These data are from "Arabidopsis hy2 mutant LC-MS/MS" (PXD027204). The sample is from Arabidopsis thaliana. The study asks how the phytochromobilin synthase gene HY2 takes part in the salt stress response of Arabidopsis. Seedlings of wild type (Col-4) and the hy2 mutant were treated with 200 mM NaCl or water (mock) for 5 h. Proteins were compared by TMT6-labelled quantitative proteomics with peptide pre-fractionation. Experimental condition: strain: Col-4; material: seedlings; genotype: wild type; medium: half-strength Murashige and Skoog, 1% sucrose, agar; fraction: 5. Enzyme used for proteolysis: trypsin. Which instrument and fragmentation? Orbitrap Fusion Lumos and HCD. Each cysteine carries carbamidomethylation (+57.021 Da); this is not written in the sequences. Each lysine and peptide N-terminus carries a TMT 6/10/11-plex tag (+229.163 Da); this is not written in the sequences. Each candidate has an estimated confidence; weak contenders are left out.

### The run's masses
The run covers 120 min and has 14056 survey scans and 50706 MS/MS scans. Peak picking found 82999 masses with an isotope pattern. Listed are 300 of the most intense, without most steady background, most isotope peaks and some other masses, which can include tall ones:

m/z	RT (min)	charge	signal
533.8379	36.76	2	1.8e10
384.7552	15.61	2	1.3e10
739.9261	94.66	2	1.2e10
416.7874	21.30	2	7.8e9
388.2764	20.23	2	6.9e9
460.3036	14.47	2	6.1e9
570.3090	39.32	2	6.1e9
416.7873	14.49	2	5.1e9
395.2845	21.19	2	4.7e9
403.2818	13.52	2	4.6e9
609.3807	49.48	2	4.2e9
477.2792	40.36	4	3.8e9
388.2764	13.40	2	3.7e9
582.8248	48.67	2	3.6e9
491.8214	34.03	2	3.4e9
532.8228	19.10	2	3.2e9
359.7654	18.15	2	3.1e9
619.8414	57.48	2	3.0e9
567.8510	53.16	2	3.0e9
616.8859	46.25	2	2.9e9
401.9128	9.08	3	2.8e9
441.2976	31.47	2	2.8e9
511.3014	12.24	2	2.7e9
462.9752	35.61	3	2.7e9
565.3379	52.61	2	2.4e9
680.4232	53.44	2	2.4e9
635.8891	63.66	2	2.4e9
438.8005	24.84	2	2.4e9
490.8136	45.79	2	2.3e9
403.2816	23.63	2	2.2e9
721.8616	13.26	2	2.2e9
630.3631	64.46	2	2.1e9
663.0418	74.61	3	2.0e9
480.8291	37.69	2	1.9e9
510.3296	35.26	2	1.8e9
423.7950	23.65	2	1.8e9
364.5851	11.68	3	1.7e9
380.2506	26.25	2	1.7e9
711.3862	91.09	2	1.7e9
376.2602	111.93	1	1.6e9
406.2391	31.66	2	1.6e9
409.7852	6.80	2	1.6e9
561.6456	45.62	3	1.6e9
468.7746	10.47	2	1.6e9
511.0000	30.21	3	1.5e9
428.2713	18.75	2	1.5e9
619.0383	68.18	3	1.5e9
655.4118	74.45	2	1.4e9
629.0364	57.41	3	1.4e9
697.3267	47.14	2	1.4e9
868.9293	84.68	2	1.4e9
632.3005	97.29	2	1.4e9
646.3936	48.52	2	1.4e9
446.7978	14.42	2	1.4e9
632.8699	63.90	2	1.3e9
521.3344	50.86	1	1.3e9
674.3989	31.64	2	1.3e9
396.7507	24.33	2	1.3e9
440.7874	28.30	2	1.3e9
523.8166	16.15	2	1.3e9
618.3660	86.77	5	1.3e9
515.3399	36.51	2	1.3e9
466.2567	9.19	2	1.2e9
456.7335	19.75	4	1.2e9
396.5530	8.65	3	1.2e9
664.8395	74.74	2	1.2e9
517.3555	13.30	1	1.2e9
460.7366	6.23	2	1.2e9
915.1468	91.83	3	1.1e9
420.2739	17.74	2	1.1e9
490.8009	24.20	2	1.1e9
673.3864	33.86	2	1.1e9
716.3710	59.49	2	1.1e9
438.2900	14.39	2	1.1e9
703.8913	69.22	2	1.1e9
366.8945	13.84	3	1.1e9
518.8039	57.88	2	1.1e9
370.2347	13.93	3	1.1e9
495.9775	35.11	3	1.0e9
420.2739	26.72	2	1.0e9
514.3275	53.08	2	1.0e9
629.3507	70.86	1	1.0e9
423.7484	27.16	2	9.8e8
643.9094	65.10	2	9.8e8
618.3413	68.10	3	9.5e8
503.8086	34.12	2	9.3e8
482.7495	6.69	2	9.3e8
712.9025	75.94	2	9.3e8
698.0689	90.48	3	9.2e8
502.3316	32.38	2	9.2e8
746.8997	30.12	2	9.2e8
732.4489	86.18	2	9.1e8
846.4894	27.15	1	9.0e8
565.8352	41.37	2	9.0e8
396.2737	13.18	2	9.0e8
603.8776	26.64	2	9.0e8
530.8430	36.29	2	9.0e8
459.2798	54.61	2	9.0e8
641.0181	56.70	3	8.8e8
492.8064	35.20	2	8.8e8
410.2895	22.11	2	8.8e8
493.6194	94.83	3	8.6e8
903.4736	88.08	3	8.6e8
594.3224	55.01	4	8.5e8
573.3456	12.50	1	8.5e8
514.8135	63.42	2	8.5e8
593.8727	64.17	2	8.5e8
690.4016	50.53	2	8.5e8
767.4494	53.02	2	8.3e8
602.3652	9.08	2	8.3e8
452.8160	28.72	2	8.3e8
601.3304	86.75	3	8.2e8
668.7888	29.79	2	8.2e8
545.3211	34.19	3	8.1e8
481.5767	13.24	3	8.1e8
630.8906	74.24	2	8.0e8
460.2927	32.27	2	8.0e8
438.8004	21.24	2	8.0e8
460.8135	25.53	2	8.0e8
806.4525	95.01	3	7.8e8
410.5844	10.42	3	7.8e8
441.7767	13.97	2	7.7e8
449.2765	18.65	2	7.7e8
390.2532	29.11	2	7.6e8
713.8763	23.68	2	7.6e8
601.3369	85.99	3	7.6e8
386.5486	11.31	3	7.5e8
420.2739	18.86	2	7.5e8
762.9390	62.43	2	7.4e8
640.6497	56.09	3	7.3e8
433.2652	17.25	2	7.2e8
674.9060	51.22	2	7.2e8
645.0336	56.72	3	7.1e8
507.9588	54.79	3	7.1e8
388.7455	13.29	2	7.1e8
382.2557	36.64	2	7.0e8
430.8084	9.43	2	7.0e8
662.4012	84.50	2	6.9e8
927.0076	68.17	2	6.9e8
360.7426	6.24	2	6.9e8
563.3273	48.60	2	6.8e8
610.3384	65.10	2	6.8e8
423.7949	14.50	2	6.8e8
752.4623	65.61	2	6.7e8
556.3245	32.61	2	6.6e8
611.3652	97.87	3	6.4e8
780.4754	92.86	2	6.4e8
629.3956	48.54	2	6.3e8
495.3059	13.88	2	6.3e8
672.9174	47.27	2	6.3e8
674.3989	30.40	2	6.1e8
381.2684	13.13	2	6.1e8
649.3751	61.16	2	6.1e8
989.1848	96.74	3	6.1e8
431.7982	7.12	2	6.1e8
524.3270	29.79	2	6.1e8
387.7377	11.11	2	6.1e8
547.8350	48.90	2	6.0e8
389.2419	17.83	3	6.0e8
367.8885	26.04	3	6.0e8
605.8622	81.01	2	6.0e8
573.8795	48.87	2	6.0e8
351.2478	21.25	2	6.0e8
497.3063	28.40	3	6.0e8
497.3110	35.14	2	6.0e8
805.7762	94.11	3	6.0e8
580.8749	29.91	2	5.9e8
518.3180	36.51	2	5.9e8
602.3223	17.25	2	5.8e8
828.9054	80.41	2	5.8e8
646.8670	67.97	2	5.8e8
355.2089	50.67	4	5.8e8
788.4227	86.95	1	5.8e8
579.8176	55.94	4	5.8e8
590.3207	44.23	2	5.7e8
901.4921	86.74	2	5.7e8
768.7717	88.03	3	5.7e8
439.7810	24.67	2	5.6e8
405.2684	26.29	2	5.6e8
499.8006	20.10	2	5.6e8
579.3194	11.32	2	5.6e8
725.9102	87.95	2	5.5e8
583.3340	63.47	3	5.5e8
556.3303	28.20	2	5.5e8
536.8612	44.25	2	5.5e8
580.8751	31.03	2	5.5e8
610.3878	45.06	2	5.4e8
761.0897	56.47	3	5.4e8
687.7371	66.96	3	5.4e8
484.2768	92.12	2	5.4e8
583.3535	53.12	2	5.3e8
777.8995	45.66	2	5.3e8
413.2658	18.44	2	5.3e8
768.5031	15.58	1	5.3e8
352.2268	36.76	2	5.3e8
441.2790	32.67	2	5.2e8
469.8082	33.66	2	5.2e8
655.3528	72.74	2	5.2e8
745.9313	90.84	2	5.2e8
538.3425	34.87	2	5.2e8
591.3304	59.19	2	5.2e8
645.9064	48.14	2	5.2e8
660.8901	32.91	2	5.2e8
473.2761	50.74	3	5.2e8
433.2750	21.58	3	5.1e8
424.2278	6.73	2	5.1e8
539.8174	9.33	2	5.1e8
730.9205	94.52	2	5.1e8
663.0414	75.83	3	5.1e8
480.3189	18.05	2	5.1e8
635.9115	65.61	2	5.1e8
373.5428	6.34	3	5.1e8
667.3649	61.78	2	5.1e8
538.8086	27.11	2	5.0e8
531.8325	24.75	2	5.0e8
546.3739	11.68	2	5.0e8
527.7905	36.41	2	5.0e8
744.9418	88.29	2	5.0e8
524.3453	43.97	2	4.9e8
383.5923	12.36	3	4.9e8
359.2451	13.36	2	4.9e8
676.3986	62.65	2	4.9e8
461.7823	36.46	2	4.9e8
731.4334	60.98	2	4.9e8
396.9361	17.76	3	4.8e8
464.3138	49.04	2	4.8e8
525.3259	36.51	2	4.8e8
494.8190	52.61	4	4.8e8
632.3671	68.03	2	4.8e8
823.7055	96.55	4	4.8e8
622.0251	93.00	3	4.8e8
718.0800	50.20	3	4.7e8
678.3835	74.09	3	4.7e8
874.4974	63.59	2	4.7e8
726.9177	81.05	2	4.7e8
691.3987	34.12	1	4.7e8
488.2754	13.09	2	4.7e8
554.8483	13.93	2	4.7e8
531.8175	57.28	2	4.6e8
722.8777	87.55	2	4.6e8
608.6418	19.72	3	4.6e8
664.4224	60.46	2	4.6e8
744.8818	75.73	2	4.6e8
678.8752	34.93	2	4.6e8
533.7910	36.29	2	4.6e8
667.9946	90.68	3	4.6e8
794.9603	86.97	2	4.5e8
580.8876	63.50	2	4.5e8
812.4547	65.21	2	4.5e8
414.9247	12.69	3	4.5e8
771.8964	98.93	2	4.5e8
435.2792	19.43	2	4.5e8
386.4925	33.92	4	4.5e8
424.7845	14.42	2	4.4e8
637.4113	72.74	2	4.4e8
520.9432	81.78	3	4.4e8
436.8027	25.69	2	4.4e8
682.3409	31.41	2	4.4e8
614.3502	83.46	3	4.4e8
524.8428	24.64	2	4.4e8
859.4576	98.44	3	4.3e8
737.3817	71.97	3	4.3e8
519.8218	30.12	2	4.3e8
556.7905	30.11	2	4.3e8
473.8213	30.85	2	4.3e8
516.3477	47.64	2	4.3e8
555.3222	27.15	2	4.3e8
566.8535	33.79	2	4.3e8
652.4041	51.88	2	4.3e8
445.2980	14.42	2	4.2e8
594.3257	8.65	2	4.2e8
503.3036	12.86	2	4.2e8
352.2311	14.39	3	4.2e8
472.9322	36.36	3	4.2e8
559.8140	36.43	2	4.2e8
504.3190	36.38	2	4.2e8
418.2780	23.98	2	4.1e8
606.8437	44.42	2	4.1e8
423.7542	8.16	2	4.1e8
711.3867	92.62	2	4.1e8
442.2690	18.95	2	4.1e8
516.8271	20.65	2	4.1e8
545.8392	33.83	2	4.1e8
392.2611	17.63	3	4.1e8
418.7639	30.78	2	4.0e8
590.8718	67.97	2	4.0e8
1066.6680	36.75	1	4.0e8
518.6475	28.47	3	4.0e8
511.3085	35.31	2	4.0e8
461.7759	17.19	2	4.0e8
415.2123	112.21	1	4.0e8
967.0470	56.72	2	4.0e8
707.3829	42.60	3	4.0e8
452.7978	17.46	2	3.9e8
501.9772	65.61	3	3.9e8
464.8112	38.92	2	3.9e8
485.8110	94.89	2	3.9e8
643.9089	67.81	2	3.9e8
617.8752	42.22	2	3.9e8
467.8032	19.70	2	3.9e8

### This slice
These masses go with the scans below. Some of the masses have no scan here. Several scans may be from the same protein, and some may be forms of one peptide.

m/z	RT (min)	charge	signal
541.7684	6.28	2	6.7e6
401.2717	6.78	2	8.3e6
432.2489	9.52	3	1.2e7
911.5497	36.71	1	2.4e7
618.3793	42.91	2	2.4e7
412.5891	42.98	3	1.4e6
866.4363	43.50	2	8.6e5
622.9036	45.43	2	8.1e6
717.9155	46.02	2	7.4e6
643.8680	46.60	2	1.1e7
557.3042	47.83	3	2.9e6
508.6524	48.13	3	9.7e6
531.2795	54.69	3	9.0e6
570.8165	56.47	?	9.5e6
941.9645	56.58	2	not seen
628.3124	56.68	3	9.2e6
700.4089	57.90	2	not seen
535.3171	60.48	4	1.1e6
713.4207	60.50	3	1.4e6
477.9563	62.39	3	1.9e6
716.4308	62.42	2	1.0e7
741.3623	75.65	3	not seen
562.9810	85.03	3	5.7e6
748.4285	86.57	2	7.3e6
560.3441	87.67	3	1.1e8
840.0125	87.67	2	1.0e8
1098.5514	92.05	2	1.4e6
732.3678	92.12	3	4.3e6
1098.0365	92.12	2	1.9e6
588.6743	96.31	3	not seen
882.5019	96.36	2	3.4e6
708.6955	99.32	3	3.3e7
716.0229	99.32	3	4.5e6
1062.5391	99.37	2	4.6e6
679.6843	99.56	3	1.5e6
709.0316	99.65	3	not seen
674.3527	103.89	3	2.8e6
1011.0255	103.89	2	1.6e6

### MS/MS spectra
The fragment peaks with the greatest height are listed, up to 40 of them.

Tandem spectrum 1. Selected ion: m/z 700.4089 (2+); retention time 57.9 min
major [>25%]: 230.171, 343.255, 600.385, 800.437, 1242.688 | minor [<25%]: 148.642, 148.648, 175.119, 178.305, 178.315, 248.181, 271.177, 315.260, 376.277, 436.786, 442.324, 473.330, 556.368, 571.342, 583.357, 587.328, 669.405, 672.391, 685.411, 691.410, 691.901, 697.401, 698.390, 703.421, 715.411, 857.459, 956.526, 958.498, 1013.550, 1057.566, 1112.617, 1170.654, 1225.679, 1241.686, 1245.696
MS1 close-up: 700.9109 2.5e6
Match: LVNEN[Deamidated]GVGVIR (confident, 99%)
Protein: Probable nucleoredoxin 1 (At1g60420, O80763)
Fragment annotation:
y1	175.119
y6	600.385
y7	715.411
y9	958.498
y10	1057.566
b1	343.255
b2	442.324
b3	556.368
b4	685.411
b5	800.437
b6	857.459
b7	956.526
b8	1013.550
b9	1112.617
y2-NH3	271.177
y6-NH3	583.357
y7-NH3	698.390
a1	315.260
precursor-H2O++	691.410
precursor-NH3++	691.901
cleaved tag	230.171

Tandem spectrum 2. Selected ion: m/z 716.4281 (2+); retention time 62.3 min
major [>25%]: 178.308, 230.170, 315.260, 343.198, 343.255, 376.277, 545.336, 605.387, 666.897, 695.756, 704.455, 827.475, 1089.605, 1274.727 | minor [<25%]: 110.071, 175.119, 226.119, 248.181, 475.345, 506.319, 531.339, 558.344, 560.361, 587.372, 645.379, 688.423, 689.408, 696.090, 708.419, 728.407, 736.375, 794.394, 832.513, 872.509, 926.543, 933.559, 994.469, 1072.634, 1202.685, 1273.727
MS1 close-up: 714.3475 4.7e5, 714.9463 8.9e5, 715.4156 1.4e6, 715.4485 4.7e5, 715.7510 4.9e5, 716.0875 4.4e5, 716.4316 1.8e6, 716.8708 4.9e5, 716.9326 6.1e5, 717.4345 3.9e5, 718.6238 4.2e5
Match: LYVVQTRPQV (confident, 99%)
Protein: Alpha-glucan water dikinase 1, chloroplastic (GWD1, Q9SAC6)
Fragment annotation:
y3	343.198
y6	728.407
y7	827.475
y8	926.543
y9	1089.605
b1	343.255
b2	506.319
b3	605.387
b4	704.455
b5	832.513
b6	933.559
b7++	545.336
b3-H2O	587.372
b7-NH3	1072.634
a1	315.260
cleaved tag	230.170
Probably co-isolated: GEGYSAEAVALPSTPNK, 3+, precursor 717.06. Ions: y1 376.277, y4 688.423, b6 794.394, y6 872.509, b8 994.469

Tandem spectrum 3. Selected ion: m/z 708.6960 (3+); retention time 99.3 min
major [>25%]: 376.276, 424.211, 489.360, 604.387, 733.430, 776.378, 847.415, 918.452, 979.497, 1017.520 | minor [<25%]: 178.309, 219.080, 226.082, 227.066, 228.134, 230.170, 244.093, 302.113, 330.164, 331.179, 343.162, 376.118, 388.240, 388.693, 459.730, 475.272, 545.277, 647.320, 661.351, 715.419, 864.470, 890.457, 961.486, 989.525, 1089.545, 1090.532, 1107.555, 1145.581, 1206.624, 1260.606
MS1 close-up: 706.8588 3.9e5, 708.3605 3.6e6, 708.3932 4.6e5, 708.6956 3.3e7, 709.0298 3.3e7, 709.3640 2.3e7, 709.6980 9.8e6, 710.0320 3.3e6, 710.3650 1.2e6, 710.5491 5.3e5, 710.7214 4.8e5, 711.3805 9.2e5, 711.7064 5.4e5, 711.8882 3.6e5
Match: SASWDAAVQDMEDLK (confident, 99%)
Protein: Organellar oligopeptidase A, chloroplastic/mitochondrial (OOP, Q94AM1)
Fragment annotation:
y1	376.276
y2	489.360
y3	604.387
y4	733.430
y5	864.470
y6	979.497
y7	1107.555
y8	1206.624
b2	388.240
b3	475.272
b4	661.351
b5	776.378
b6	847.415
b7	918.452
b8	1017.520
b9	1145.581
b10	1260.606
y4-H2O	715.419
y6-H2O	961.486
y7-H2O	1089.545
y7-NH3	1090.532
y7-H2O++	545.277
a7	890.457
a8	989.525
int(VQ)	228.134
int(QD)	244.093
int(WD)	302.113
int(VQD)	343.162
int(DME)	376.118
cleaved tag	230.170

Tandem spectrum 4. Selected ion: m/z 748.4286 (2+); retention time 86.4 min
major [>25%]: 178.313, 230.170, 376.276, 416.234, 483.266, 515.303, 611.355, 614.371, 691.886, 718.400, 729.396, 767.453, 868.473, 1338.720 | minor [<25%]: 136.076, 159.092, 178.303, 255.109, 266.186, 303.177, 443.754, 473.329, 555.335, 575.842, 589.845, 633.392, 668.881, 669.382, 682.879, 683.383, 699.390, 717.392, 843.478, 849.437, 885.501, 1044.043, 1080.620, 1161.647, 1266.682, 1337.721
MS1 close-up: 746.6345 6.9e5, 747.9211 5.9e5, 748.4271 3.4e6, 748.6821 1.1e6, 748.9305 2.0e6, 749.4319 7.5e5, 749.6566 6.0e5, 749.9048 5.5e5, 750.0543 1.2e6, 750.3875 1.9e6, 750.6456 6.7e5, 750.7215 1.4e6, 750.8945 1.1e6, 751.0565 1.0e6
Match: GEVVDRPPVWL (confident, 99%)
Protein: Uroporphyrinogen decarboxylase 2, chloroplastic (HEME2, O22886)
Fragment annotation:
y5	611.355
y6	767.453
y9	1080.620
b2	416.234
b3	515.303
b4	614.371
b5	729.396
b6	885.501
b9++	589.845
b10++	682.879
b6-NH3	868.473
b7-NH3++	483.266
b9-NH3	1161.647
imm(W)	159.092
cleaved tag	230.170
b10++ 13C	683.383

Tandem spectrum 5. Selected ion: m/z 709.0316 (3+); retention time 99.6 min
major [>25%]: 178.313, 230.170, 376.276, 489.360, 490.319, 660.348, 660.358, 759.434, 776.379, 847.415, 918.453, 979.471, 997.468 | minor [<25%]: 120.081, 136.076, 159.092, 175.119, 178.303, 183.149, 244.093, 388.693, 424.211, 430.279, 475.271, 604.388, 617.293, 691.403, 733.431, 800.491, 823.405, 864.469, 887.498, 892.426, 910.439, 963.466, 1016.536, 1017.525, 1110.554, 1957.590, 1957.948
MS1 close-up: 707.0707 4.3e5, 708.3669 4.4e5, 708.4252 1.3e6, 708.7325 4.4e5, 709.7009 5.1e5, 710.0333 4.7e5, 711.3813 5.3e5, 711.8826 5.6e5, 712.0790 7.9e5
Match: SASWDAAVQDMEDLK via the M+1 peak (confident, 99%)
Protein: Organellar oligopeptidase A, chloroplastic/mitochondrial (OOP, Q94AM1)
Fragment annotation:
y1	376.276
y2	489.360
y3	604.388
y4	733.431
y5	864.469
b3	475.271
b5	776.379
b6	847.415
b7	918.453
b8	1017.525
imm(W)	159.092
cleaved tag	230.170

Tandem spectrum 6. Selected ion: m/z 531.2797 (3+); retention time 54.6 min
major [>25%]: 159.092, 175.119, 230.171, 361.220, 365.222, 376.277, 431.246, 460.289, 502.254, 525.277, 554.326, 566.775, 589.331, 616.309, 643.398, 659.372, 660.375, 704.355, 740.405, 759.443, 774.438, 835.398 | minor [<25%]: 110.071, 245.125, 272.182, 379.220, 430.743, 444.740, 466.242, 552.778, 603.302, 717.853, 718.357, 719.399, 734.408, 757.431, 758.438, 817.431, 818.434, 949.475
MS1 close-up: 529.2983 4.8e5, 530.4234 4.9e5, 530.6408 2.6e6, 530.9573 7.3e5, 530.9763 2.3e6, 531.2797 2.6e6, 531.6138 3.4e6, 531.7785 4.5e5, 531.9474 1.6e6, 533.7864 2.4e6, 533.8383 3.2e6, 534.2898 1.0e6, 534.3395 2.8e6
Match: RGGAWMDEVVSR (confident, 99%)
Protein: Organellar oligopeptidase A, chloroplastic/mitochondrial (OOP, Q94AM1)
Fragment annotation:
y1	175.119
y3	361.220
y4	460.289
y5	589.331
y6	704.355
y7	835.398
b5	757.431
b5++	379.220
b6++	444.740
b7++	502.254
b8++	566.775
b9++	616.309
y2-NH3	245.125
b4-NH3	554.326
b5-NH3	740.405
precursor-H2O+++	525.277
imm(W)	159.092
cleaved tag	230.171

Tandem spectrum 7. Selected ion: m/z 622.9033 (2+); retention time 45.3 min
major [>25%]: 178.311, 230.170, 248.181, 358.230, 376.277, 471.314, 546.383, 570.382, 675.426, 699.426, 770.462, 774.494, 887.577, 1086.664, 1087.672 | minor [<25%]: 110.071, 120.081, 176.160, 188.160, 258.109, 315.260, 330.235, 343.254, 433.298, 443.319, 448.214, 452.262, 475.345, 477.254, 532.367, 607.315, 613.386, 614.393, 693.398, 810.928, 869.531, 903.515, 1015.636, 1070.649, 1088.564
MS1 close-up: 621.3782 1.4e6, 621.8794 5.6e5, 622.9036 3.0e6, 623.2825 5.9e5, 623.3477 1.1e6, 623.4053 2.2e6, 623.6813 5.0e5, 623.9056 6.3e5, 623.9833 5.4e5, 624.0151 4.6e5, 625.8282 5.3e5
Match: QIVEAVK (confident, 99%)
Protein: Uroporphyrinogen decarboxylase 2, chloroplastic (HEME2, O22886)
Fragment annotation:
y1	376.277
y2	475.345
y3	546.383
y4	675.426
y5	774.494
y6	887.577
b1	358.230
b2	471.314
b3	570.382
b4	699.426
b5	770.462
b6	869.531
a1	330.235
a2	443.319
precursor-NH3++	614.393
cleaved tag	230.170

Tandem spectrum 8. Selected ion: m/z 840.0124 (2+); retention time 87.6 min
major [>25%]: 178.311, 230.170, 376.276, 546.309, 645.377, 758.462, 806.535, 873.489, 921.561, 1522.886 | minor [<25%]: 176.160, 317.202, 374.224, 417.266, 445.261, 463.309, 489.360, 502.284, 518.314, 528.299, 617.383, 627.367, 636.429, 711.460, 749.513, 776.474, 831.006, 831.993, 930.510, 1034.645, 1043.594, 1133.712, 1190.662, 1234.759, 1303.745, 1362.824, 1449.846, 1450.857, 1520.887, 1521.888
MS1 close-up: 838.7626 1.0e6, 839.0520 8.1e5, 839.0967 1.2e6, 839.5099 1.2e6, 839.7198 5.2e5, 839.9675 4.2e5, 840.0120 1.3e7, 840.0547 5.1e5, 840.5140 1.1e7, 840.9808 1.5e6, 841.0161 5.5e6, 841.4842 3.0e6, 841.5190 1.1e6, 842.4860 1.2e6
Match: SGATVIN[Deamidated]GLFLK (confident, 99%)
Protein: Geranylgeranyl diphosphate reductase, chloroplastic (CHLP, Q9CA67)
Fragment annotation:
y1	376.276
y2	489.360
y3	636.429
y4	749.513
y5	806.535
y6	921.561
y7	1034.645
y8	1133.712
y9	1234.759
y11	1362.824
b1	317.202
b2	374.224
b3	445.261
b4	546.309
b5	645.377
b6	758.462
b7	873.489
b8	930.510
b9	1043.594
b10	1190.662
b11	1303.745
b4-H2O	528.299
b5-H2O	627.367
a3	417.266
a4	518.314
a5	617.383
precursor-H2O++	831.006
cleaved tag	230.170

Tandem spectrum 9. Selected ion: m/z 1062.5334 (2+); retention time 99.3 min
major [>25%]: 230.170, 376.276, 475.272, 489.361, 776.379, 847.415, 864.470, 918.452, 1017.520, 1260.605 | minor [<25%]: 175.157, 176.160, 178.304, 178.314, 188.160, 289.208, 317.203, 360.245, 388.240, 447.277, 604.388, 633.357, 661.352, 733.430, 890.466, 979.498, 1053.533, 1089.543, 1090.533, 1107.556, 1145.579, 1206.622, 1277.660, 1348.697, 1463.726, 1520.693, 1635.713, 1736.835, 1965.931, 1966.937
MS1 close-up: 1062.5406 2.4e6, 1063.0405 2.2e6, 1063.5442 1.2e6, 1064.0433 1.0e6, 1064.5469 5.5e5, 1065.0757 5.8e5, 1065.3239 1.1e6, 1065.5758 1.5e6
The same neutral mass as scan 3, at another charge and at about the same time. Shared peaks include scan 3's y1, y2, y3, y4, y5, y6, y7 and y8.
Match: SASWDAAVQDMEDLK (fairly confident, 90%)
Protein: Organellar oligopeptidase A, chloroplastic/mitochondrial (OOP, Q94AM1)
Fragment annotation:
y1	376.276
y2	489.361
y3	604.388
y4	733.430
y5	864.470
y6	979.498
y7	1107.556
y8	1206.622
y9	1277.660
y10	1348.697
y11	1463.726
y13	1736.835
b1	317.203
b2	388.240
b3	475.272
b4	661.352
b5	776.379
b6	847.415
b7	918.452
b8	1017.520
b9	1145.579
b10	1260.605
b12	1520.693
b13	1635.713
y7-H2O	1089.543
y7-NH3	1090.533
a1	289.208
a2	360.245
a3	447.277
a4	633.357
precursor-H2O++	1053.533
cleaved tag	230.170

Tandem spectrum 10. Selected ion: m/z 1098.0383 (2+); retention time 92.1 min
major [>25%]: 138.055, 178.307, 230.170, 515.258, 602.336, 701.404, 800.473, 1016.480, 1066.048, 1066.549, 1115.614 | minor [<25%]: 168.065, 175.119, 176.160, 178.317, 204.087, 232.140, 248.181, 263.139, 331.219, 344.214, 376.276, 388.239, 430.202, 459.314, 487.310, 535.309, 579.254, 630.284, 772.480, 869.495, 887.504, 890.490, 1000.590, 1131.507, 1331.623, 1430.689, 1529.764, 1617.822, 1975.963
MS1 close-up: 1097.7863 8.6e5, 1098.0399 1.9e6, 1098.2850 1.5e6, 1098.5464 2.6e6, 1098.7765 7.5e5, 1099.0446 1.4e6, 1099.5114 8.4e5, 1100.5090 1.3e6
Match: TGVDVVSLDWTVDM[Oxidation]AEGR (fairly confident, 90%)
Protein: Uroporphyrinogen decarboxylase 2, chloroplastic (HEME2, O22886)
Fragment annotation:
y1	175.119
y2	232.140
y5	579.254
b1	331.219
b2	388.239
b3	487.310
b4	602.336
b5	701.404
b6	800.473
b7	887.504
b8	1000.590
b9	1115.614
y5-CH4SO	515.258
y6-CH4SO	630.284
y9-CH4SO	1016.480
y10-CH4SO	1131.507
y12-CH4SO	1331.623
y13-CH4SO	1430.689
y14-CH4SO	1529.764
b7-H2O	869.495
a3	459.314
a6	772.480
precursor-CH4SO++	1066.048
cleaved tag	230.170
precursor-CH4SO++ 13C	1066.549

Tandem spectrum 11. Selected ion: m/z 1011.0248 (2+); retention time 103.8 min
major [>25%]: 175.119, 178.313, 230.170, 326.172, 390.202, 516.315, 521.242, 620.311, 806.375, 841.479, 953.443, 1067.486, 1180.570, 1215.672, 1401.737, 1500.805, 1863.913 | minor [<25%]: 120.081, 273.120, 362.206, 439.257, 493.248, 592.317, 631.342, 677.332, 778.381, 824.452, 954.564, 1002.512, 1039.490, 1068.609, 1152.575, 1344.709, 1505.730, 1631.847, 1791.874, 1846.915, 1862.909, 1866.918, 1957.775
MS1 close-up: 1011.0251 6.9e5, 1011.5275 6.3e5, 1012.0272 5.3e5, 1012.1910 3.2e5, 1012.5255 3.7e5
Match: CMVGEFNLPLDIIDR (confident, 99%)
Protein: Geranylgeranyl diphosphate reductase, chloroplastic (CHLP, Q9CA67)
Fragment annotation:
y1	175.119
y4	516.315
y5	631.342
y7	841.479
y8	954.564
y9	1068.609
y10	1215.672
y11	1344.709
y12	1401.737
y13	1500.805
y14	1631.847
b1	390.202
b2	521.242
b3	620.311
b4	677.332
b5	806.375
b6	953.443
b7	1067.486
b8	1180.570
b11	1505.730
b14	1846.915
y2-NH3	273.120
y7-NH3	824.452
a1	362.206
a2	493.248
a3	592.317
a5	778.381
a7	1039.490
a8	1152.575
precursor-NH3++	1002.512
int(PLD)	326.172
int(LPLD)	439.257
imm(F)	120.081
cleaved tag	230.170

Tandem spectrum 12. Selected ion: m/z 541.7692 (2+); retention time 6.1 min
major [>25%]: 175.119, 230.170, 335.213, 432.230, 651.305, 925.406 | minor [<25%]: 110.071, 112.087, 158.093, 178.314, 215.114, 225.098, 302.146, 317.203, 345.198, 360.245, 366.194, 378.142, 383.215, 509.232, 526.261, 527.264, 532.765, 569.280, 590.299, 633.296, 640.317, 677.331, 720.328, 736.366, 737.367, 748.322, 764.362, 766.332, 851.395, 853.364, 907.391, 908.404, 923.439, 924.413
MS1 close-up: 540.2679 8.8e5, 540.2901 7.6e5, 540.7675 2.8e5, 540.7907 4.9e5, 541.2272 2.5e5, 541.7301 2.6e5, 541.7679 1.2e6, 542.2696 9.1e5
Match: SN[Deamidated]GTSSSGR (confident, 99%)
Protein: Alpha-glucan water dikinase 1, chloroplastic (GWD1, Q9SAC6)
Fragment annotation:
y1	175.119
y7	651.305
y8	766.332
b1	317.203
b2	432.230
b4	590.299
b5	677.331
b6	764.362
b7	851.395
y1-NH3	158.093
y2-NH3	215.114
y3-NH3	302.146
y7-H2O	633.296
y8-H2O	748.322
a6	736.366
precursor-H2O++	532.765
imm(R-NH3)	112.087
cleaved tag	230.170

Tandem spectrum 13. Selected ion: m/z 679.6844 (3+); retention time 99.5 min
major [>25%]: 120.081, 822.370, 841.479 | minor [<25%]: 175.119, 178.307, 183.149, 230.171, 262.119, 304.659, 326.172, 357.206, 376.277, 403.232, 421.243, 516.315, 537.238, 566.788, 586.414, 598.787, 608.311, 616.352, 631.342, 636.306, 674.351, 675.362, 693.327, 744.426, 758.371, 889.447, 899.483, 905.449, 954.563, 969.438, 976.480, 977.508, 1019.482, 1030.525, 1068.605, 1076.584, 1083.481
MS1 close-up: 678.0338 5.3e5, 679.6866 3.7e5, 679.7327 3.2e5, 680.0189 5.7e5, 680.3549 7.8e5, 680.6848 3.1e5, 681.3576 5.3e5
Compared with scan 11, this peptide measures about 16.00 Da heavier. Recurring here: that scan's y1, y4, y5, y7, y8 and y9. Moved by the same mass: that scan's b2 to 537.238, b3 to 636.306, b4 to 693.327, b5 to 822.370, b6 to 969.438.
Match: CM[Oxidation]VGEFNLPLDIIDR (confident, 99%)
Protein: Geranylgeranyl diphosphate reductase, chloroplastic (CHLP, Q9CA67)
Fragment annotation:
y1	175.119
y3	403.232
y4	516.315
y5	631.342
y6	744.426
y7	841.479
y7++	421.243
y8	954.563
y9	1068.605
b2	537.238
b3	636.306
b4	693.327
b5	822.370
b6	969.438
b7	1083.481
b5-CH4SO	758.371
b7-CH4SO	1019.482
a3	608.311
int(FN)	262.119
int(PLD)	326.172
imm(F)	120.081
cleaved tag	230.171

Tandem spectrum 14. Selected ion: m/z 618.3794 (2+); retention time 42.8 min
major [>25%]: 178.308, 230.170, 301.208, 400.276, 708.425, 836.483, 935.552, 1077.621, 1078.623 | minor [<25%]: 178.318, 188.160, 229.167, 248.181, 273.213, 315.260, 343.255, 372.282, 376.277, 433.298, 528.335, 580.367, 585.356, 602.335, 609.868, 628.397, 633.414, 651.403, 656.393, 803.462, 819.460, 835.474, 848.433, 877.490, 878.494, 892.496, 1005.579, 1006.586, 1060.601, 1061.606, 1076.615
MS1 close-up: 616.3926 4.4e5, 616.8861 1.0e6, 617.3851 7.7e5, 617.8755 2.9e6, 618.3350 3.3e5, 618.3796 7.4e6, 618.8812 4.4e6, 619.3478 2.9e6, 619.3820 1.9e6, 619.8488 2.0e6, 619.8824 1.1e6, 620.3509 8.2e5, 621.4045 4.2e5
Match: AVQGAFGK (confident, 99%)
Protein: Probable zinc metalloprotease EGY1, chloroplastic (EGY1, Q949Y5) (or a close relative)
Fragment annotation:
y1	376.277
y2	433.298
y3	580.367
y4	651.403
y5	708.425
y6	836.483
y7	935.552
b1	301.208
b2	400.276
b3	528.335
b4	585.356
b5	656.393
b6	803.462
y6-NH3	819.460
a1	273.213
a2	372.282
a5	628.397
precursor-NH3++	609.868
cleaved tag	230.170
Probably co-isolated: LGSDGSLK, 2+, precursor 617.88. Ions: b4 602.335, y4 633.414, y6 835.474, y7 892.496

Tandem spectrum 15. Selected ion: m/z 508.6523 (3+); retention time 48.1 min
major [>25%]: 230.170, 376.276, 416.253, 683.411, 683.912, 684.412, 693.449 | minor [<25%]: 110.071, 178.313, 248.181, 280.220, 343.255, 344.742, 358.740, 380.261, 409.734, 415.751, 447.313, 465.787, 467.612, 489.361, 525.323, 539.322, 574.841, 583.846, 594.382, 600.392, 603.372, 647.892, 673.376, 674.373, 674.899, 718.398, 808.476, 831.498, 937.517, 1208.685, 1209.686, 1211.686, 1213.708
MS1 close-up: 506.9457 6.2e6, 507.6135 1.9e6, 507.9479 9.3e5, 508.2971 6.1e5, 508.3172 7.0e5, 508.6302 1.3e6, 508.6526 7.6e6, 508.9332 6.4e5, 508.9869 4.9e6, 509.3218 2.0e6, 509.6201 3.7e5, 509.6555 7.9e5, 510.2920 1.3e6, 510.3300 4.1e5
Match: KEDVFAK (confident, 99%)
Protein: Probable zinc metalloprotease EGY1, chloroplastic (EGY1, Q949Y5)
Fragment annotation:
y1	376.276
y2	447.313
y3	594.382
y4	693.449
y5	808.476
y6	937.517
b2++	358.740
b3	831.498
b3++	416.253
b4++	465.787
b5++	539.322
b6++	574.841
cleaved tag	230.170

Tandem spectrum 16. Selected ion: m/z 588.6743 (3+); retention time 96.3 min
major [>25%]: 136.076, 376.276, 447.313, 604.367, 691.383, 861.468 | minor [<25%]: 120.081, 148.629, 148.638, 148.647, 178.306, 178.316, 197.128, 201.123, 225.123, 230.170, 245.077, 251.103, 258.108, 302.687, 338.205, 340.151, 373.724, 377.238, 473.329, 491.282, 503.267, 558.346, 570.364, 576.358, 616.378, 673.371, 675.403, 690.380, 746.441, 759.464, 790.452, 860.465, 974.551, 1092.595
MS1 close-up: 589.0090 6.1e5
Match: FNIAADLVDEAK (fairly confident, 90%)
Protein: Alpha-glucan water dikinase 1, chloroplastic (GWD1, Q9SAC6)
Fragment annotation:
y1	376.276
y2	447.313
y3	576.358
y4	691.383
y5	790.452
b1	377.238
b2	491.282
b3	604.367
b4	675.403
b5	746.441
b6	861.468
b7	974.551
y3-H2O	558.346
y4-H2O	673.371
int(DE)	245.077
int(AAD)	258.108
imm(F)	120.081
cleaved tag	230.170

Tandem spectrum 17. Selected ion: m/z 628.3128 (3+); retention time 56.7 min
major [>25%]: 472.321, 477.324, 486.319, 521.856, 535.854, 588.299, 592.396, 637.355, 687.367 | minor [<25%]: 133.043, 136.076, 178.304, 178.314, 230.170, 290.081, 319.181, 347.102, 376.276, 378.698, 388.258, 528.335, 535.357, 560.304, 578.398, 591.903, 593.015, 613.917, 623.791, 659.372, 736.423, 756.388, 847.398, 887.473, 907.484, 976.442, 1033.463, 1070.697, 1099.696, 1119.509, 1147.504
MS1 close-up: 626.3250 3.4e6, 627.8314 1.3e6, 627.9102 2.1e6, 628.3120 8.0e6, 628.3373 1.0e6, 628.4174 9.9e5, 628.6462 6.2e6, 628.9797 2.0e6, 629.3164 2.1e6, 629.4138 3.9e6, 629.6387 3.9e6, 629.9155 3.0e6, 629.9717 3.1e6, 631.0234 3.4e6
Match: DGWVCEGNVCTK (confident, 99%)
Protein: Probable nucleoredoxin 1 (At1g60420, O80763)
Fragment annotation:
y1	376.276
y2	477.324
y3	637.355
y3++	319.181
y4	736.423
y6	907.484
b3	588.299
b4	687.367
b5	847.398
b6	976.442
b7	1033.463
b8	1147.504
a3	560.304
a4	659.372
a8	1119.509
int(CEG)	347.102
imm(C(cam))	133.043
cleaved tag	230.170

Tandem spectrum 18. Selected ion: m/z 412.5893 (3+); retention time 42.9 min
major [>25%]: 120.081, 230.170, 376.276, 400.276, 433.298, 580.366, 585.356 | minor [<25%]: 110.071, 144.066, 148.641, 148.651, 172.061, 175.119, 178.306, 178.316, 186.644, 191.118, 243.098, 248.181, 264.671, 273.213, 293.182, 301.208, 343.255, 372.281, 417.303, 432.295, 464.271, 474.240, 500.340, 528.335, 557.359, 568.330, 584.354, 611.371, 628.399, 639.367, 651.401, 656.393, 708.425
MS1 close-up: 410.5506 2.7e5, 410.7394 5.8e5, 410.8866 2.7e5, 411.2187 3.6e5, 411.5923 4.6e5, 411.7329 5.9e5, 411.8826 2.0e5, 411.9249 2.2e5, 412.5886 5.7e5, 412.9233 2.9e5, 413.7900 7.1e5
The same neutral mass as scan 14, in a different charge state and at about the same time. The peaks in common include that scan's b3, b4, b5, y1, y2, y3, y4 and y5.
Match: AVQGAFGK (confident, 99%)
Protein: Probable zinc metalloprotease EGY1, chloroplastic (EGY1, Q949Y5) (or a close relative)
Fragment annotation:
y1	376.276
y2	433.298
y3	580.366
y4	651.401
y5	708.425
b1	301.208
b2	400.276
b3	528.335
b4	585.356
b5	656.393
b4-NH3	568.330
b5-NH3	639.367
a1	273.213
a2	372.281
a3	500.340
a4	557.359
a5	628.399
imm(F)	120.081
cleaved tag	230.170

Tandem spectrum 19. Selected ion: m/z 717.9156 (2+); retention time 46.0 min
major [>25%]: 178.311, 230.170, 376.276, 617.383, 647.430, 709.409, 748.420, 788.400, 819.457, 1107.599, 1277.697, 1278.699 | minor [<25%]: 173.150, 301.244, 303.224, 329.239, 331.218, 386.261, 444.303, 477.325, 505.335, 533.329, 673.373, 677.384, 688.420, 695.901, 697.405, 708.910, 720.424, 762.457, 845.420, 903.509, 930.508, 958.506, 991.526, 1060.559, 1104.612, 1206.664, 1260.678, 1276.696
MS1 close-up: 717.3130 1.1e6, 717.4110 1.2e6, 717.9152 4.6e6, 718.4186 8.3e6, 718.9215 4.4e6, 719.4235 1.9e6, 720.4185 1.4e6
Match: TLNDN[Deamidated]GITK (confident, 99%)
Protein: Alpha-glucan water dikinase 1, chloroplastic (GWD1, Q9SAC6)
Fragment annotation:
y1	376.276
y2	477.325
y4	647.430
y5	762.457
y7	991.526
y8	1104.612
b1	331.218
b2	444.303
b4	673.373
b5	788.400
b6	845.420
b7	958.506
a1	303.224
a7	930.508
precursor-H2O++	708.910
cleaved tag	230.170

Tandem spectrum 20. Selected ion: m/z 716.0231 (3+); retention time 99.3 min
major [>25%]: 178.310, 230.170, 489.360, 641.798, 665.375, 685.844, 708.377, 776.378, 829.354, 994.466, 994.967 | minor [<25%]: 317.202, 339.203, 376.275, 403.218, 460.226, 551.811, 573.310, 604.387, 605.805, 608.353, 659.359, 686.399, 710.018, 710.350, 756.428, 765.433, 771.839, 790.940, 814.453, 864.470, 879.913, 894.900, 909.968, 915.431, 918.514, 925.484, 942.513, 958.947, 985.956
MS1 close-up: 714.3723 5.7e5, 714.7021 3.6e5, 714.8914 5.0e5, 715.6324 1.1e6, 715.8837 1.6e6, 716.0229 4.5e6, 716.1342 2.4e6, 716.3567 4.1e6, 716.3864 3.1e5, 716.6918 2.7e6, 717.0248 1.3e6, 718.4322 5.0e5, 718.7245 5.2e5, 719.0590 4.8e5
Compared with scan 3, the neutral mass is about 21.98 Da heavier. Shared peaks include that scan's b5, y1, y2, y3 and y5.
Match: SASWDAAVQDMEDLK and a sodium ion in place of a proton (+21.982 Da), position not fixed by the fragments (fairly confident, 90%)
Protein: Organellar oligopeptidase A, chloroplastic/mitochondrial (OOP, Q94AM1)
Fragment annotation:
y1	376.275
y2	489.360
y3	604.387
y5	864.470
y10++	685.844
y13++	879.913
y14++	915.431
b1	317.202
b5	776.378
y8-H2O++	605.805
precursor-H2O+++	710.018
precursor-NH3+++	710.350
cleaved tag	230.170

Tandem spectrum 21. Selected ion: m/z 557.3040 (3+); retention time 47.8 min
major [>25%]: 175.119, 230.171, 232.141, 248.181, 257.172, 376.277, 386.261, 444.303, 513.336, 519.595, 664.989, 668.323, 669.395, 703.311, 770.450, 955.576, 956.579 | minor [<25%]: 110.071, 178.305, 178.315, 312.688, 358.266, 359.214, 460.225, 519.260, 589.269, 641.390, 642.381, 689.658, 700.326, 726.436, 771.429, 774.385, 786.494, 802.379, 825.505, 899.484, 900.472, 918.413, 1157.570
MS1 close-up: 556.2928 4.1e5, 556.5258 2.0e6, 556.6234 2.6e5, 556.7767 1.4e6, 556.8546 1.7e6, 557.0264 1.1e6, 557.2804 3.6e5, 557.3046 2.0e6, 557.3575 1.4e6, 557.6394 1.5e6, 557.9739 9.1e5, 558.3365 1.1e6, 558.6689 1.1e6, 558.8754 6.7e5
Match: GVPWTEEEHK (confident, 99%)
Protein: Homeodomain-like transcriptional regulator (DIV1, Q9FIL9)
Fragment annotation:
y1	376.277
y2	513.336
y2++	257.172
y3	642.381
y4	771.429
y5	900.472
b2	386.261
b4	669.395
b5	770.450
b6	899.484
b8	1157.570
y3-H2O++	312.688
a2	358.266
imm(H)	110.071
cleaved tag	230.171

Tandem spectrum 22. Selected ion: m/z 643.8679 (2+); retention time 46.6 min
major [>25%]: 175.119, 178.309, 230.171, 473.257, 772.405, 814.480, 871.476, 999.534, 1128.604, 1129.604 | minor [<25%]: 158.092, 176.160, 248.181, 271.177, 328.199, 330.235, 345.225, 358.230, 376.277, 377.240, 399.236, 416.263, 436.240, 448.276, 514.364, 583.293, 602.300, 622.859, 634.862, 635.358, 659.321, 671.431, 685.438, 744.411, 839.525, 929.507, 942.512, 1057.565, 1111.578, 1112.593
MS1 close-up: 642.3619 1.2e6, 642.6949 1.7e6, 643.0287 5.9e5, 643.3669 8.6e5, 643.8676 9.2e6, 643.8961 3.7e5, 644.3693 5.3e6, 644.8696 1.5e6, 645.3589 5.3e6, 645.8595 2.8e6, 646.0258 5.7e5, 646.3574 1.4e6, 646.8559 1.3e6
Match: QDEGLVAGIR (confident, 99%)
Protein: Organellar oligopeptidase A, chloroplastic/mitochondrial (OOP, Q94AM1)
Fragment annotation:
y1	175.119
y3	345.225
y4	416.263
y7	685.438
y8	814.480
y9	929.507
b1	358.230
b2	473.257
b3	602.300
b4	659.321
b5	772.405
b6	871.476
b7	942.512
b8	999.534
y1-NH3	158.092
y2-NH3	271.177
y3-NH3	328.199
y4-NH3	399.236
a1	330.235
a5	744.411
precursor-H2O++	634.862
precursor-NH3++	635.358
cleaved tag	230.171

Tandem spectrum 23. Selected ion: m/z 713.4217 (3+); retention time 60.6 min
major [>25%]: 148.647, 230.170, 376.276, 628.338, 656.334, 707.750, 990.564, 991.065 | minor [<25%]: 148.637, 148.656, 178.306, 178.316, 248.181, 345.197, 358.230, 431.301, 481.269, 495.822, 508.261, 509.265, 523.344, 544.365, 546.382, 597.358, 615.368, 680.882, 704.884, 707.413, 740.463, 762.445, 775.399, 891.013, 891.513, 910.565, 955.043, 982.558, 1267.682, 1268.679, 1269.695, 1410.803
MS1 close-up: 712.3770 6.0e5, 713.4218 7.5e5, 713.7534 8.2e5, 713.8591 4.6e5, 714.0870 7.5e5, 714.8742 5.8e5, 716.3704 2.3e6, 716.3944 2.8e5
Match: QSAVIGSFEEQKK (confident, 99%)
Protein: Nucleoside hydrolase 3 (NSH3, Q8RY23)
Fragment annotation:
y1	376.276
y3++	431.301
y4++	495.822
y8	1410.803
y9++	762.445
y12++	891.013
b1	358.230
b4	615.368
b4-H2O	597.358
precursor-H2O+++	707.413
precursor-NH3+++	707.750
cleaved tag	230.170
y12++ 13C	891.513

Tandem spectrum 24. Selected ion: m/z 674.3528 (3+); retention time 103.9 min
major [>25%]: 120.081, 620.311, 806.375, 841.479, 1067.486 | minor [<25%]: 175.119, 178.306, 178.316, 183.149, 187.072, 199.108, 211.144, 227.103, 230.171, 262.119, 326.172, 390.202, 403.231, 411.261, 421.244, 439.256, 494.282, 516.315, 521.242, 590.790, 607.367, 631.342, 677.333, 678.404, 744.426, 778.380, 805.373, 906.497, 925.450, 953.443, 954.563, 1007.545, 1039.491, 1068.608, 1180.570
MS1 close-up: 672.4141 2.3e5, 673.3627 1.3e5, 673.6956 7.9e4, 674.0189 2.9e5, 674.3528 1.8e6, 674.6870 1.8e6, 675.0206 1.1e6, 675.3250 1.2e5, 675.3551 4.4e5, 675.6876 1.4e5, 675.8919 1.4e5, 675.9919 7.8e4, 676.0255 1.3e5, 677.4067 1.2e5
The same neutral mass as scan 11, at another charge and at about the same time. Recurring here: scan 11's b7, b8, y1, y4, y5, y7, y8 and y9.
Match: CMVGEFNLPLDIIDR (confident, 99%)
Protein: Geranylgeranyl diphosphate reductase, chloroplastic (CHLP, Q9CA67)
Fragment annotation:
y1	175.119
y3	403.231
y4	516.315
y5	631.342
y6	744.426
y7	841.479
y7++	421.244
y8	954.563
y9	1068.608
b1	390.202
b2	521.242
b3	620.311
b4	677.333
b5	806.375
b6	953.443
b7	1067.486
b8	1180.570
a5	778.380
a6	925.450
a7	1039.491
int(LP-CO)	183.149
int(GE)	187.072
int(LP)	211.144
int(FN)	262.119
int(PLD)	326.172
int(LPLD)	439.256
imm(F)	120.081
cleaved tag	230.171

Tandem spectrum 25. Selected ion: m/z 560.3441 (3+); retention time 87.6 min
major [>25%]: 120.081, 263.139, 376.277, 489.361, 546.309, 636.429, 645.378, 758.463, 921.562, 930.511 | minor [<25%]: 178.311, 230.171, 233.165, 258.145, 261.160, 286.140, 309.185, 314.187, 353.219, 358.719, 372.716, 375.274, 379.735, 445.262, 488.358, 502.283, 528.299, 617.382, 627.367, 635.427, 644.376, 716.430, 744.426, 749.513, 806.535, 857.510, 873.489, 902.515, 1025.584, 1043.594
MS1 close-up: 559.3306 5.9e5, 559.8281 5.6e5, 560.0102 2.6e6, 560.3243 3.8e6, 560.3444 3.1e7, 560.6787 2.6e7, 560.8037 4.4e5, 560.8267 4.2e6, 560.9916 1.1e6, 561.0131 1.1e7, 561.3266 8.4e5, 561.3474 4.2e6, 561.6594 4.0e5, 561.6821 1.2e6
Same neutral mass as scan 8, in a different charge state and at about the same time. Shared peaks include that scan's b8, b9, y1, y2, y3, y4, y5 and y6.
Match: SGATVIN[Deamidated]GLFLK (confident, 99%)
Protein: Geranylgeranyl diphosphate reductase, chloroplastic (CHLP, Q9CA67)
Fragment annotation:
y1	376.277
y2	489.361
y3	636.429
y4	749.513
y5	806.535
y6	921.562
b3	445.262
b4	546.309
b5	645.378
b6	758.463
b7	873.489
b8	930.511
b9	1043.594
b4-H2O	528.299
b5-H2O	627.367
b9-H2O	1025.584
a5	617.382
a8	902.515
int(LF-CO)	233.165
int(LF)	261.160
int(IN[Deamidated]G)	286.140
imm(F)	120.081
cleaved tag	230.171

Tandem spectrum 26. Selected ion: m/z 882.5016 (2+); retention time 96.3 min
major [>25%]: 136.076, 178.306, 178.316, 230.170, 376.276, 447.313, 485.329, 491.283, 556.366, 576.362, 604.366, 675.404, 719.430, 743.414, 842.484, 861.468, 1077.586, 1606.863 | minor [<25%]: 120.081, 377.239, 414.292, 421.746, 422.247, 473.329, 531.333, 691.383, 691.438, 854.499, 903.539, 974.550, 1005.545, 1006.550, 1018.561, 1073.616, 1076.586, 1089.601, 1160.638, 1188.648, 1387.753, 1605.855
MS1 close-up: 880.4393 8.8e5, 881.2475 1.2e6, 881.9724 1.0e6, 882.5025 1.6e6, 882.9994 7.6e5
The same neutral mass as scan 16, in a different charge state and at about the same time. Recurring here: that scan's b3, b4, b6, b7, y1, y2, y3 and y4.
Match: FNIAADLVDEAK (confident, 99%)
Protein: Alpha-glucan water dikinase 1, chloroplastic (GWD1, Q9SAC6)
Fragment annotation:
y1	376.276
y2	447.313
y3	576.362
y4	691.383
y6	903.539
y7	1018.561
y8	1089.601
y9	1160.638
y11	1387.753
b1	377.239
b2	491.283
b3	604.366
b4	675.404
b6	861.468
b7	974.550
b8	1073.616
b9	1188.648
imm(F)	120.081
cleaved tag	230.170

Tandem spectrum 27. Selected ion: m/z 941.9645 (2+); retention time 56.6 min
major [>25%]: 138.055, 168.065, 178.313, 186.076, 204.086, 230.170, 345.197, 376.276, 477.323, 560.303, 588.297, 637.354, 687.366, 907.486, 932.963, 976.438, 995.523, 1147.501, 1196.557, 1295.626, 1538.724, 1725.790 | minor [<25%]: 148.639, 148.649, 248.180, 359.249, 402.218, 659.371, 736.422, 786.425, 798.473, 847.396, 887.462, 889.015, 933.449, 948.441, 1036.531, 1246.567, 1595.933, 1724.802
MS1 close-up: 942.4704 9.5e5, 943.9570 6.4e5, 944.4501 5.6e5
The same neutral mass as scan 17, at another charge and at about the same time. The peaks in common include that scan's b5, b6, b8, y1, y2, y3, y4 and y6.
Match: DGWVCEGNVCTK (confident, 99%)
Protein: Probable nucleoredoxin 1 (At1g60420, O80763)
Fragment annotation:
y1	376.276
y2	477.323
y3	637.354
y4	736.422
y6	907.486
y7	1036.531
y8	1196.557
y9	1295.626
y11	1538.724
b1	345.197
b2	402.218
b3	588.297
b4	687.366
b5	847.396
b6	976.438
b8	1147.501
b9	1246.567
y1-NH3	359.249
a3	560.303
a4	659.371
a6	948.441
precursor-H2O++	932.963
precursor-NH3++	933.449
cleaved tag	230.170

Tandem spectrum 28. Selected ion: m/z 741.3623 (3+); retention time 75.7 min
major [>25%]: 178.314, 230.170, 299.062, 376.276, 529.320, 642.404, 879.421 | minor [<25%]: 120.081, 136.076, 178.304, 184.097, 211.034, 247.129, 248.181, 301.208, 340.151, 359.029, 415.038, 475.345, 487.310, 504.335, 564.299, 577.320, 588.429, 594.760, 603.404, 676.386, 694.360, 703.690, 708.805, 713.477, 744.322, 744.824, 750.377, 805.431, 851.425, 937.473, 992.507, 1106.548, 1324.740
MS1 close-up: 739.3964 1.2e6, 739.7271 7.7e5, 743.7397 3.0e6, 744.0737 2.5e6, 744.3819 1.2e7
Match: EAFVEMCNDEYVQK via the M+2 peak (tentative, 50%) or EAFVEMCN[Deamidated]DEYVQK via the M+1 peak (doubtful, 35%) or something unlisted (doubtful, 15%)
Protein: Geranylgeranyl diphosphate reductase, chloroplastic (CHLP, Q9CA67)
Fragment annotation, assuming the first:
y1	376.276
y2	504.335
y3	603.404
b3	577.320
b4	676.386
b5	805.431
y2-NH3	487.310
imm(F)	120.081
imm(Y)	136.076
cleaved tag	230.170

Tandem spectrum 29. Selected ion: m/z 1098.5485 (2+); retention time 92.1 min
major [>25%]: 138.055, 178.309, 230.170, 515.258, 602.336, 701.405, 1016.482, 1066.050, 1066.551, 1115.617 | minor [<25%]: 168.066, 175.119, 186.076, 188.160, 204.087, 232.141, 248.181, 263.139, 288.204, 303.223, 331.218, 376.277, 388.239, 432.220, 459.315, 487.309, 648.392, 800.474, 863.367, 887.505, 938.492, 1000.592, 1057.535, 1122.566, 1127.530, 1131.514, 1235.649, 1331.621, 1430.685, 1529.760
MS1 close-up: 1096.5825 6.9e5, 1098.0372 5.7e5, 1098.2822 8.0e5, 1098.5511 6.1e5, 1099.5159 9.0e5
Match: TGVDVVSLDWTVDM[Oxidation]AEGR via the M+1 peak (fairly confident, 85%) or TGVDVVSLDW[Oxidation]TVDMAEGR via the M+1 peak (doubtful, 15%)
Protein: Uroporphyrinogen decarboxylase 2, chloroplastic (HEME2, O22886)
Fragment annotation, assuming the first:
y1	175.119
y2	232.141
y4	432.220
b1	331.218
b2	388.239
b3	487.309
b4	602.336
b5	701.405
b6	800.474
b7	887.505
b8	1000.592
b9	1115.617
y5-CH4SO	515.258
y9-CH4SO	1016.482
y10-CH4SO	1131.514
y12-CH4SO	1331.621
y13-CH4SO	1430.685
y14-CH4SO	1529.760
a1	303.223
a3	459.315
precursor-CH4SO++	1066.050
cleaved tag	230.170
precursor-CH4SO++ 13C	1066.551

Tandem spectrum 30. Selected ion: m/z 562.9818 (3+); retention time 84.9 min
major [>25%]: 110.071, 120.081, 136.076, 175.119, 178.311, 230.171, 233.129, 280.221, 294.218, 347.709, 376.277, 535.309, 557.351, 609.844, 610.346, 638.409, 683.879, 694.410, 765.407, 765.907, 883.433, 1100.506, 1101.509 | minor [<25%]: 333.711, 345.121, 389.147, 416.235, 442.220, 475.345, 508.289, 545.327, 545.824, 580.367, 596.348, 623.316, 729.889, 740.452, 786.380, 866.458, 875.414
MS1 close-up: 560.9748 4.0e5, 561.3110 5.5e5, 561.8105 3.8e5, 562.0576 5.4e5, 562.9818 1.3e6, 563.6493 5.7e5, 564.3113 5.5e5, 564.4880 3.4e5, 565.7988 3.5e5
Match: KPEFEEFFR (fairly confident, 90%)
Protein: Pentatricopeptide repeat-containing protein At5g04810, chloroplastic (PPR4, Q0WMY5)
Fragment annotation:
y1	175.119
y8	1100.506
b1++	294.218
b5++	545.327
b6++	609.844
imm(F)	120.081
cleaved tag	230.171
b5++ 13C	545.824

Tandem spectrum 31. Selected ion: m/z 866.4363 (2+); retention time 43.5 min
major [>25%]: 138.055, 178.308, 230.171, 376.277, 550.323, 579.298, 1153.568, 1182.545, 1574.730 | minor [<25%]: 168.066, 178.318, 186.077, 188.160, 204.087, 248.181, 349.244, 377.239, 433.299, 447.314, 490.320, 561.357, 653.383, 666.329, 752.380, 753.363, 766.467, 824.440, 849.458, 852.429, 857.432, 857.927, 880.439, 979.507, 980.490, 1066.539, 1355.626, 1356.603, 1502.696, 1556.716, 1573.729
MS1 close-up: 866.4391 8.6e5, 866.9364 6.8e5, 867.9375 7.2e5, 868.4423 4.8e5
Match: no confident match

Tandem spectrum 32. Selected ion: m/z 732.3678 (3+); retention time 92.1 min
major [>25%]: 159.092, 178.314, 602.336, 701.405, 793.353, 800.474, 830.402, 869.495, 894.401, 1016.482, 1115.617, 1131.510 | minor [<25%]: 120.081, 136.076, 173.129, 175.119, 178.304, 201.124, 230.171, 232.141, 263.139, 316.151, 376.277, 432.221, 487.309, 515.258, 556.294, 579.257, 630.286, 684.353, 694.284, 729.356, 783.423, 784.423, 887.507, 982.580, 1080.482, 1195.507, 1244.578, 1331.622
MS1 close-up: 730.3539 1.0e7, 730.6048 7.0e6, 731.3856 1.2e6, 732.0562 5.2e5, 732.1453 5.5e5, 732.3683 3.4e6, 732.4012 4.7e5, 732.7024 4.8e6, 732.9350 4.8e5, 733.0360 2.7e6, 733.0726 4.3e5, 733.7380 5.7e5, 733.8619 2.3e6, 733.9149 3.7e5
The same neutral mass as scan 10, in a different charge state and at about the same time. Shared peaks include scan 10's b4, b5, b6, b7, b9, y1, y2 and y5.
Match: TGVDVVSLDWTVDM[Oxidation]AEGR (confident, 99%)
Protein: Uroporphyrinogen decarboxylase 2, chloroplastic (HEME2, O22886)
Fragment annotation:
y1	175.119
y2	232.141
y4	432.221
y5	579.257
y6	694.284
y7	793.353
y8	894.401
y9	1080.482
y10	1195.507
b3	487.309
b4	602.336
b5	701.405
b6	800.474
b7	887.507
b9	1115.617
y5-CH4SO	515.258
y6-CH4SO	630.286
y7-CH4SO	729.356
y8-CH4SO	830.402
y9-CH4SO	1016.482
y10-CH4SO	1131.510
y12-CH4SO	1331.622
b7-H2O	869.495
b8-H2O	982.580
int(SL-CO)	173.129
int(SL)	201.124
int(SLD)	316.151
imm(W)	159.092
cleaved tag	230.171

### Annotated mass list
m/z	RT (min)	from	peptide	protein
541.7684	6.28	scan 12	SN[Deamidated]GTSSSGR	GWD1
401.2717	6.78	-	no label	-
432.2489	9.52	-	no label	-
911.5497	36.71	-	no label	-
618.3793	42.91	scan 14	AVQGAFGK	EGY1 (or a close relative)
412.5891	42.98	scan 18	AVQGAFGK	EGY1 (or a close relative)
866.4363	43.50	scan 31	no label	-
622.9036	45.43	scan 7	QIVEAVK	HEME2
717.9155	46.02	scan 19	TLNDN[Deamidated]GITK	GWD1
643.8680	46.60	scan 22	QDEGLVAGIR	OOP
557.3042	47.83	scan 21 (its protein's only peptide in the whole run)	GVPWTEEEHK	DIV1 (rests on one peptide)
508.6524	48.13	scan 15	KEDVFAK	EGY1
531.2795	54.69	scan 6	RGGAWMDEVVSR	OOP
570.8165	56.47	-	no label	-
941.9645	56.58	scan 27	DGWVCEGNVCTK	At1g60420
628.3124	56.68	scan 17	DGWVCEGNVCTK	At1g60420
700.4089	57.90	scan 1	LVNEN[Deamidated]GVGVIR	At1g60420
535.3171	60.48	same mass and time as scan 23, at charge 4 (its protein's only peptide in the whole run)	QSAVIGSFEEQKK	NSH3 (rests on one peptide)
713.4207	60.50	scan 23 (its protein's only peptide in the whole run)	QSAVIGSFEEQKK	NSH3 (rests on one peptide)
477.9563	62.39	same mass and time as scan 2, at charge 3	LYVVQTRPQV	GWD1
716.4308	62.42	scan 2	LYVVQTRPQV	GWD1
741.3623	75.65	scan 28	EAFVEMCNDEYVQK via the M+2 peak (uncertain)	CHLP
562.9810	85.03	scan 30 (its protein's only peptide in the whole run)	KPEFEEFFR	PPR4 (rests on one peptide)
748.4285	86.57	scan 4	GEVVDRPPVWL	HEME2
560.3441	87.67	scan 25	SGATVIN[Deamidated]GLFLK	CHLP
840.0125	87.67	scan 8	SGATVIN[Deamidated]GLFLK	CHLP
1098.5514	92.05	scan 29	TGVDVVSLDWTVDM[Oxidation]AEGR via the M+1 peak (site uncertain)	HEME2
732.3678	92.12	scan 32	TGVDVVSLDWTVDM[Oxidation]AEGR	HEME2
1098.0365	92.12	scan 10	TGVDVVSLDWTVDM[Oxidation]AEGR	HEME2
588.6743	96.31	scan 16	FNIAADLVDEAK	GWD1
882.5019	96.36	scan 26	FNIAADLVDEAK	GWD1
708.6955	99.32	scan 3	SASWDAAVQDMEDLK	OOP
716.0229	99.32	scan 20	SASWDAAVQDMEDLK with a sodium ion in place of a proton (+21.982 Da); the site is not settled	OOP
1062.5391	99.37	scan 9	SASWDAAVQDMEDLK	OOP
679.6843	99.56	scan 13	CM[Oxidation]VGEFNLPLDIIDR	CHLP
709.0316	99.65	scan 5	SASWDAAVQDMEDLK via the M+1 peak	OOP
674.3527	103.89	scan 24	CMVGEFNLPLDIIDR	CHLP
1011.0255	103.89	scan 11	CMVGEFNLPLDIIDR	CHLP

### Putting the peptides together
- Scans 1, 17 and 27: 2 peptides of Probable nucleoredoxin 1 (At1g60420, O80763). These scans cover residues 136-146 and 566-577 of its 578 residues.
- Scans 2, 12, 16, 19 and 26: 4 peptides of Alpha-glucan water dikinase 1, chloroplastic (GWD1, Q9SAC6). These scans cover residues 277-285, 516-527, 662-670 and 1390-1399 of its 1399 residues.
- Scans 3, 5, 6, 9, 20 and 22: 3 peptides of Organellar oligopeptidase A, chloroplastic/mitochondrial (OOP, Q94AM1). These scans cover residues 398-412, 517-528 and 584-593 of its 791 residues.
- Scans 4, 7, 10, 29 and 32: 3 peptides of Uroporphyrinogen decarboxylase 2, chloroplastic (HEME2, O22886). These scans cover residues 62-72, 276-282 and 307-324 of its 394 residues.
- Scans 8, 11, 13, 24, 25 and 28: 3 peptides of Geranylgeranyl diphosphate reductase, chloroplastic (CHLP, Q9CA67). These scans cover residues 101-115, 161-172 and 409-422 of its 467 residues.
- Scans 14, 15 and 18: 2 peptides of Probable zinc metalloprotease EGY1, chloroplastic (EGY1, Q949Y5). These scans cover residues 182-188 and 454-461 of its 548 residues. 1 of the peptides could also come from a close relative.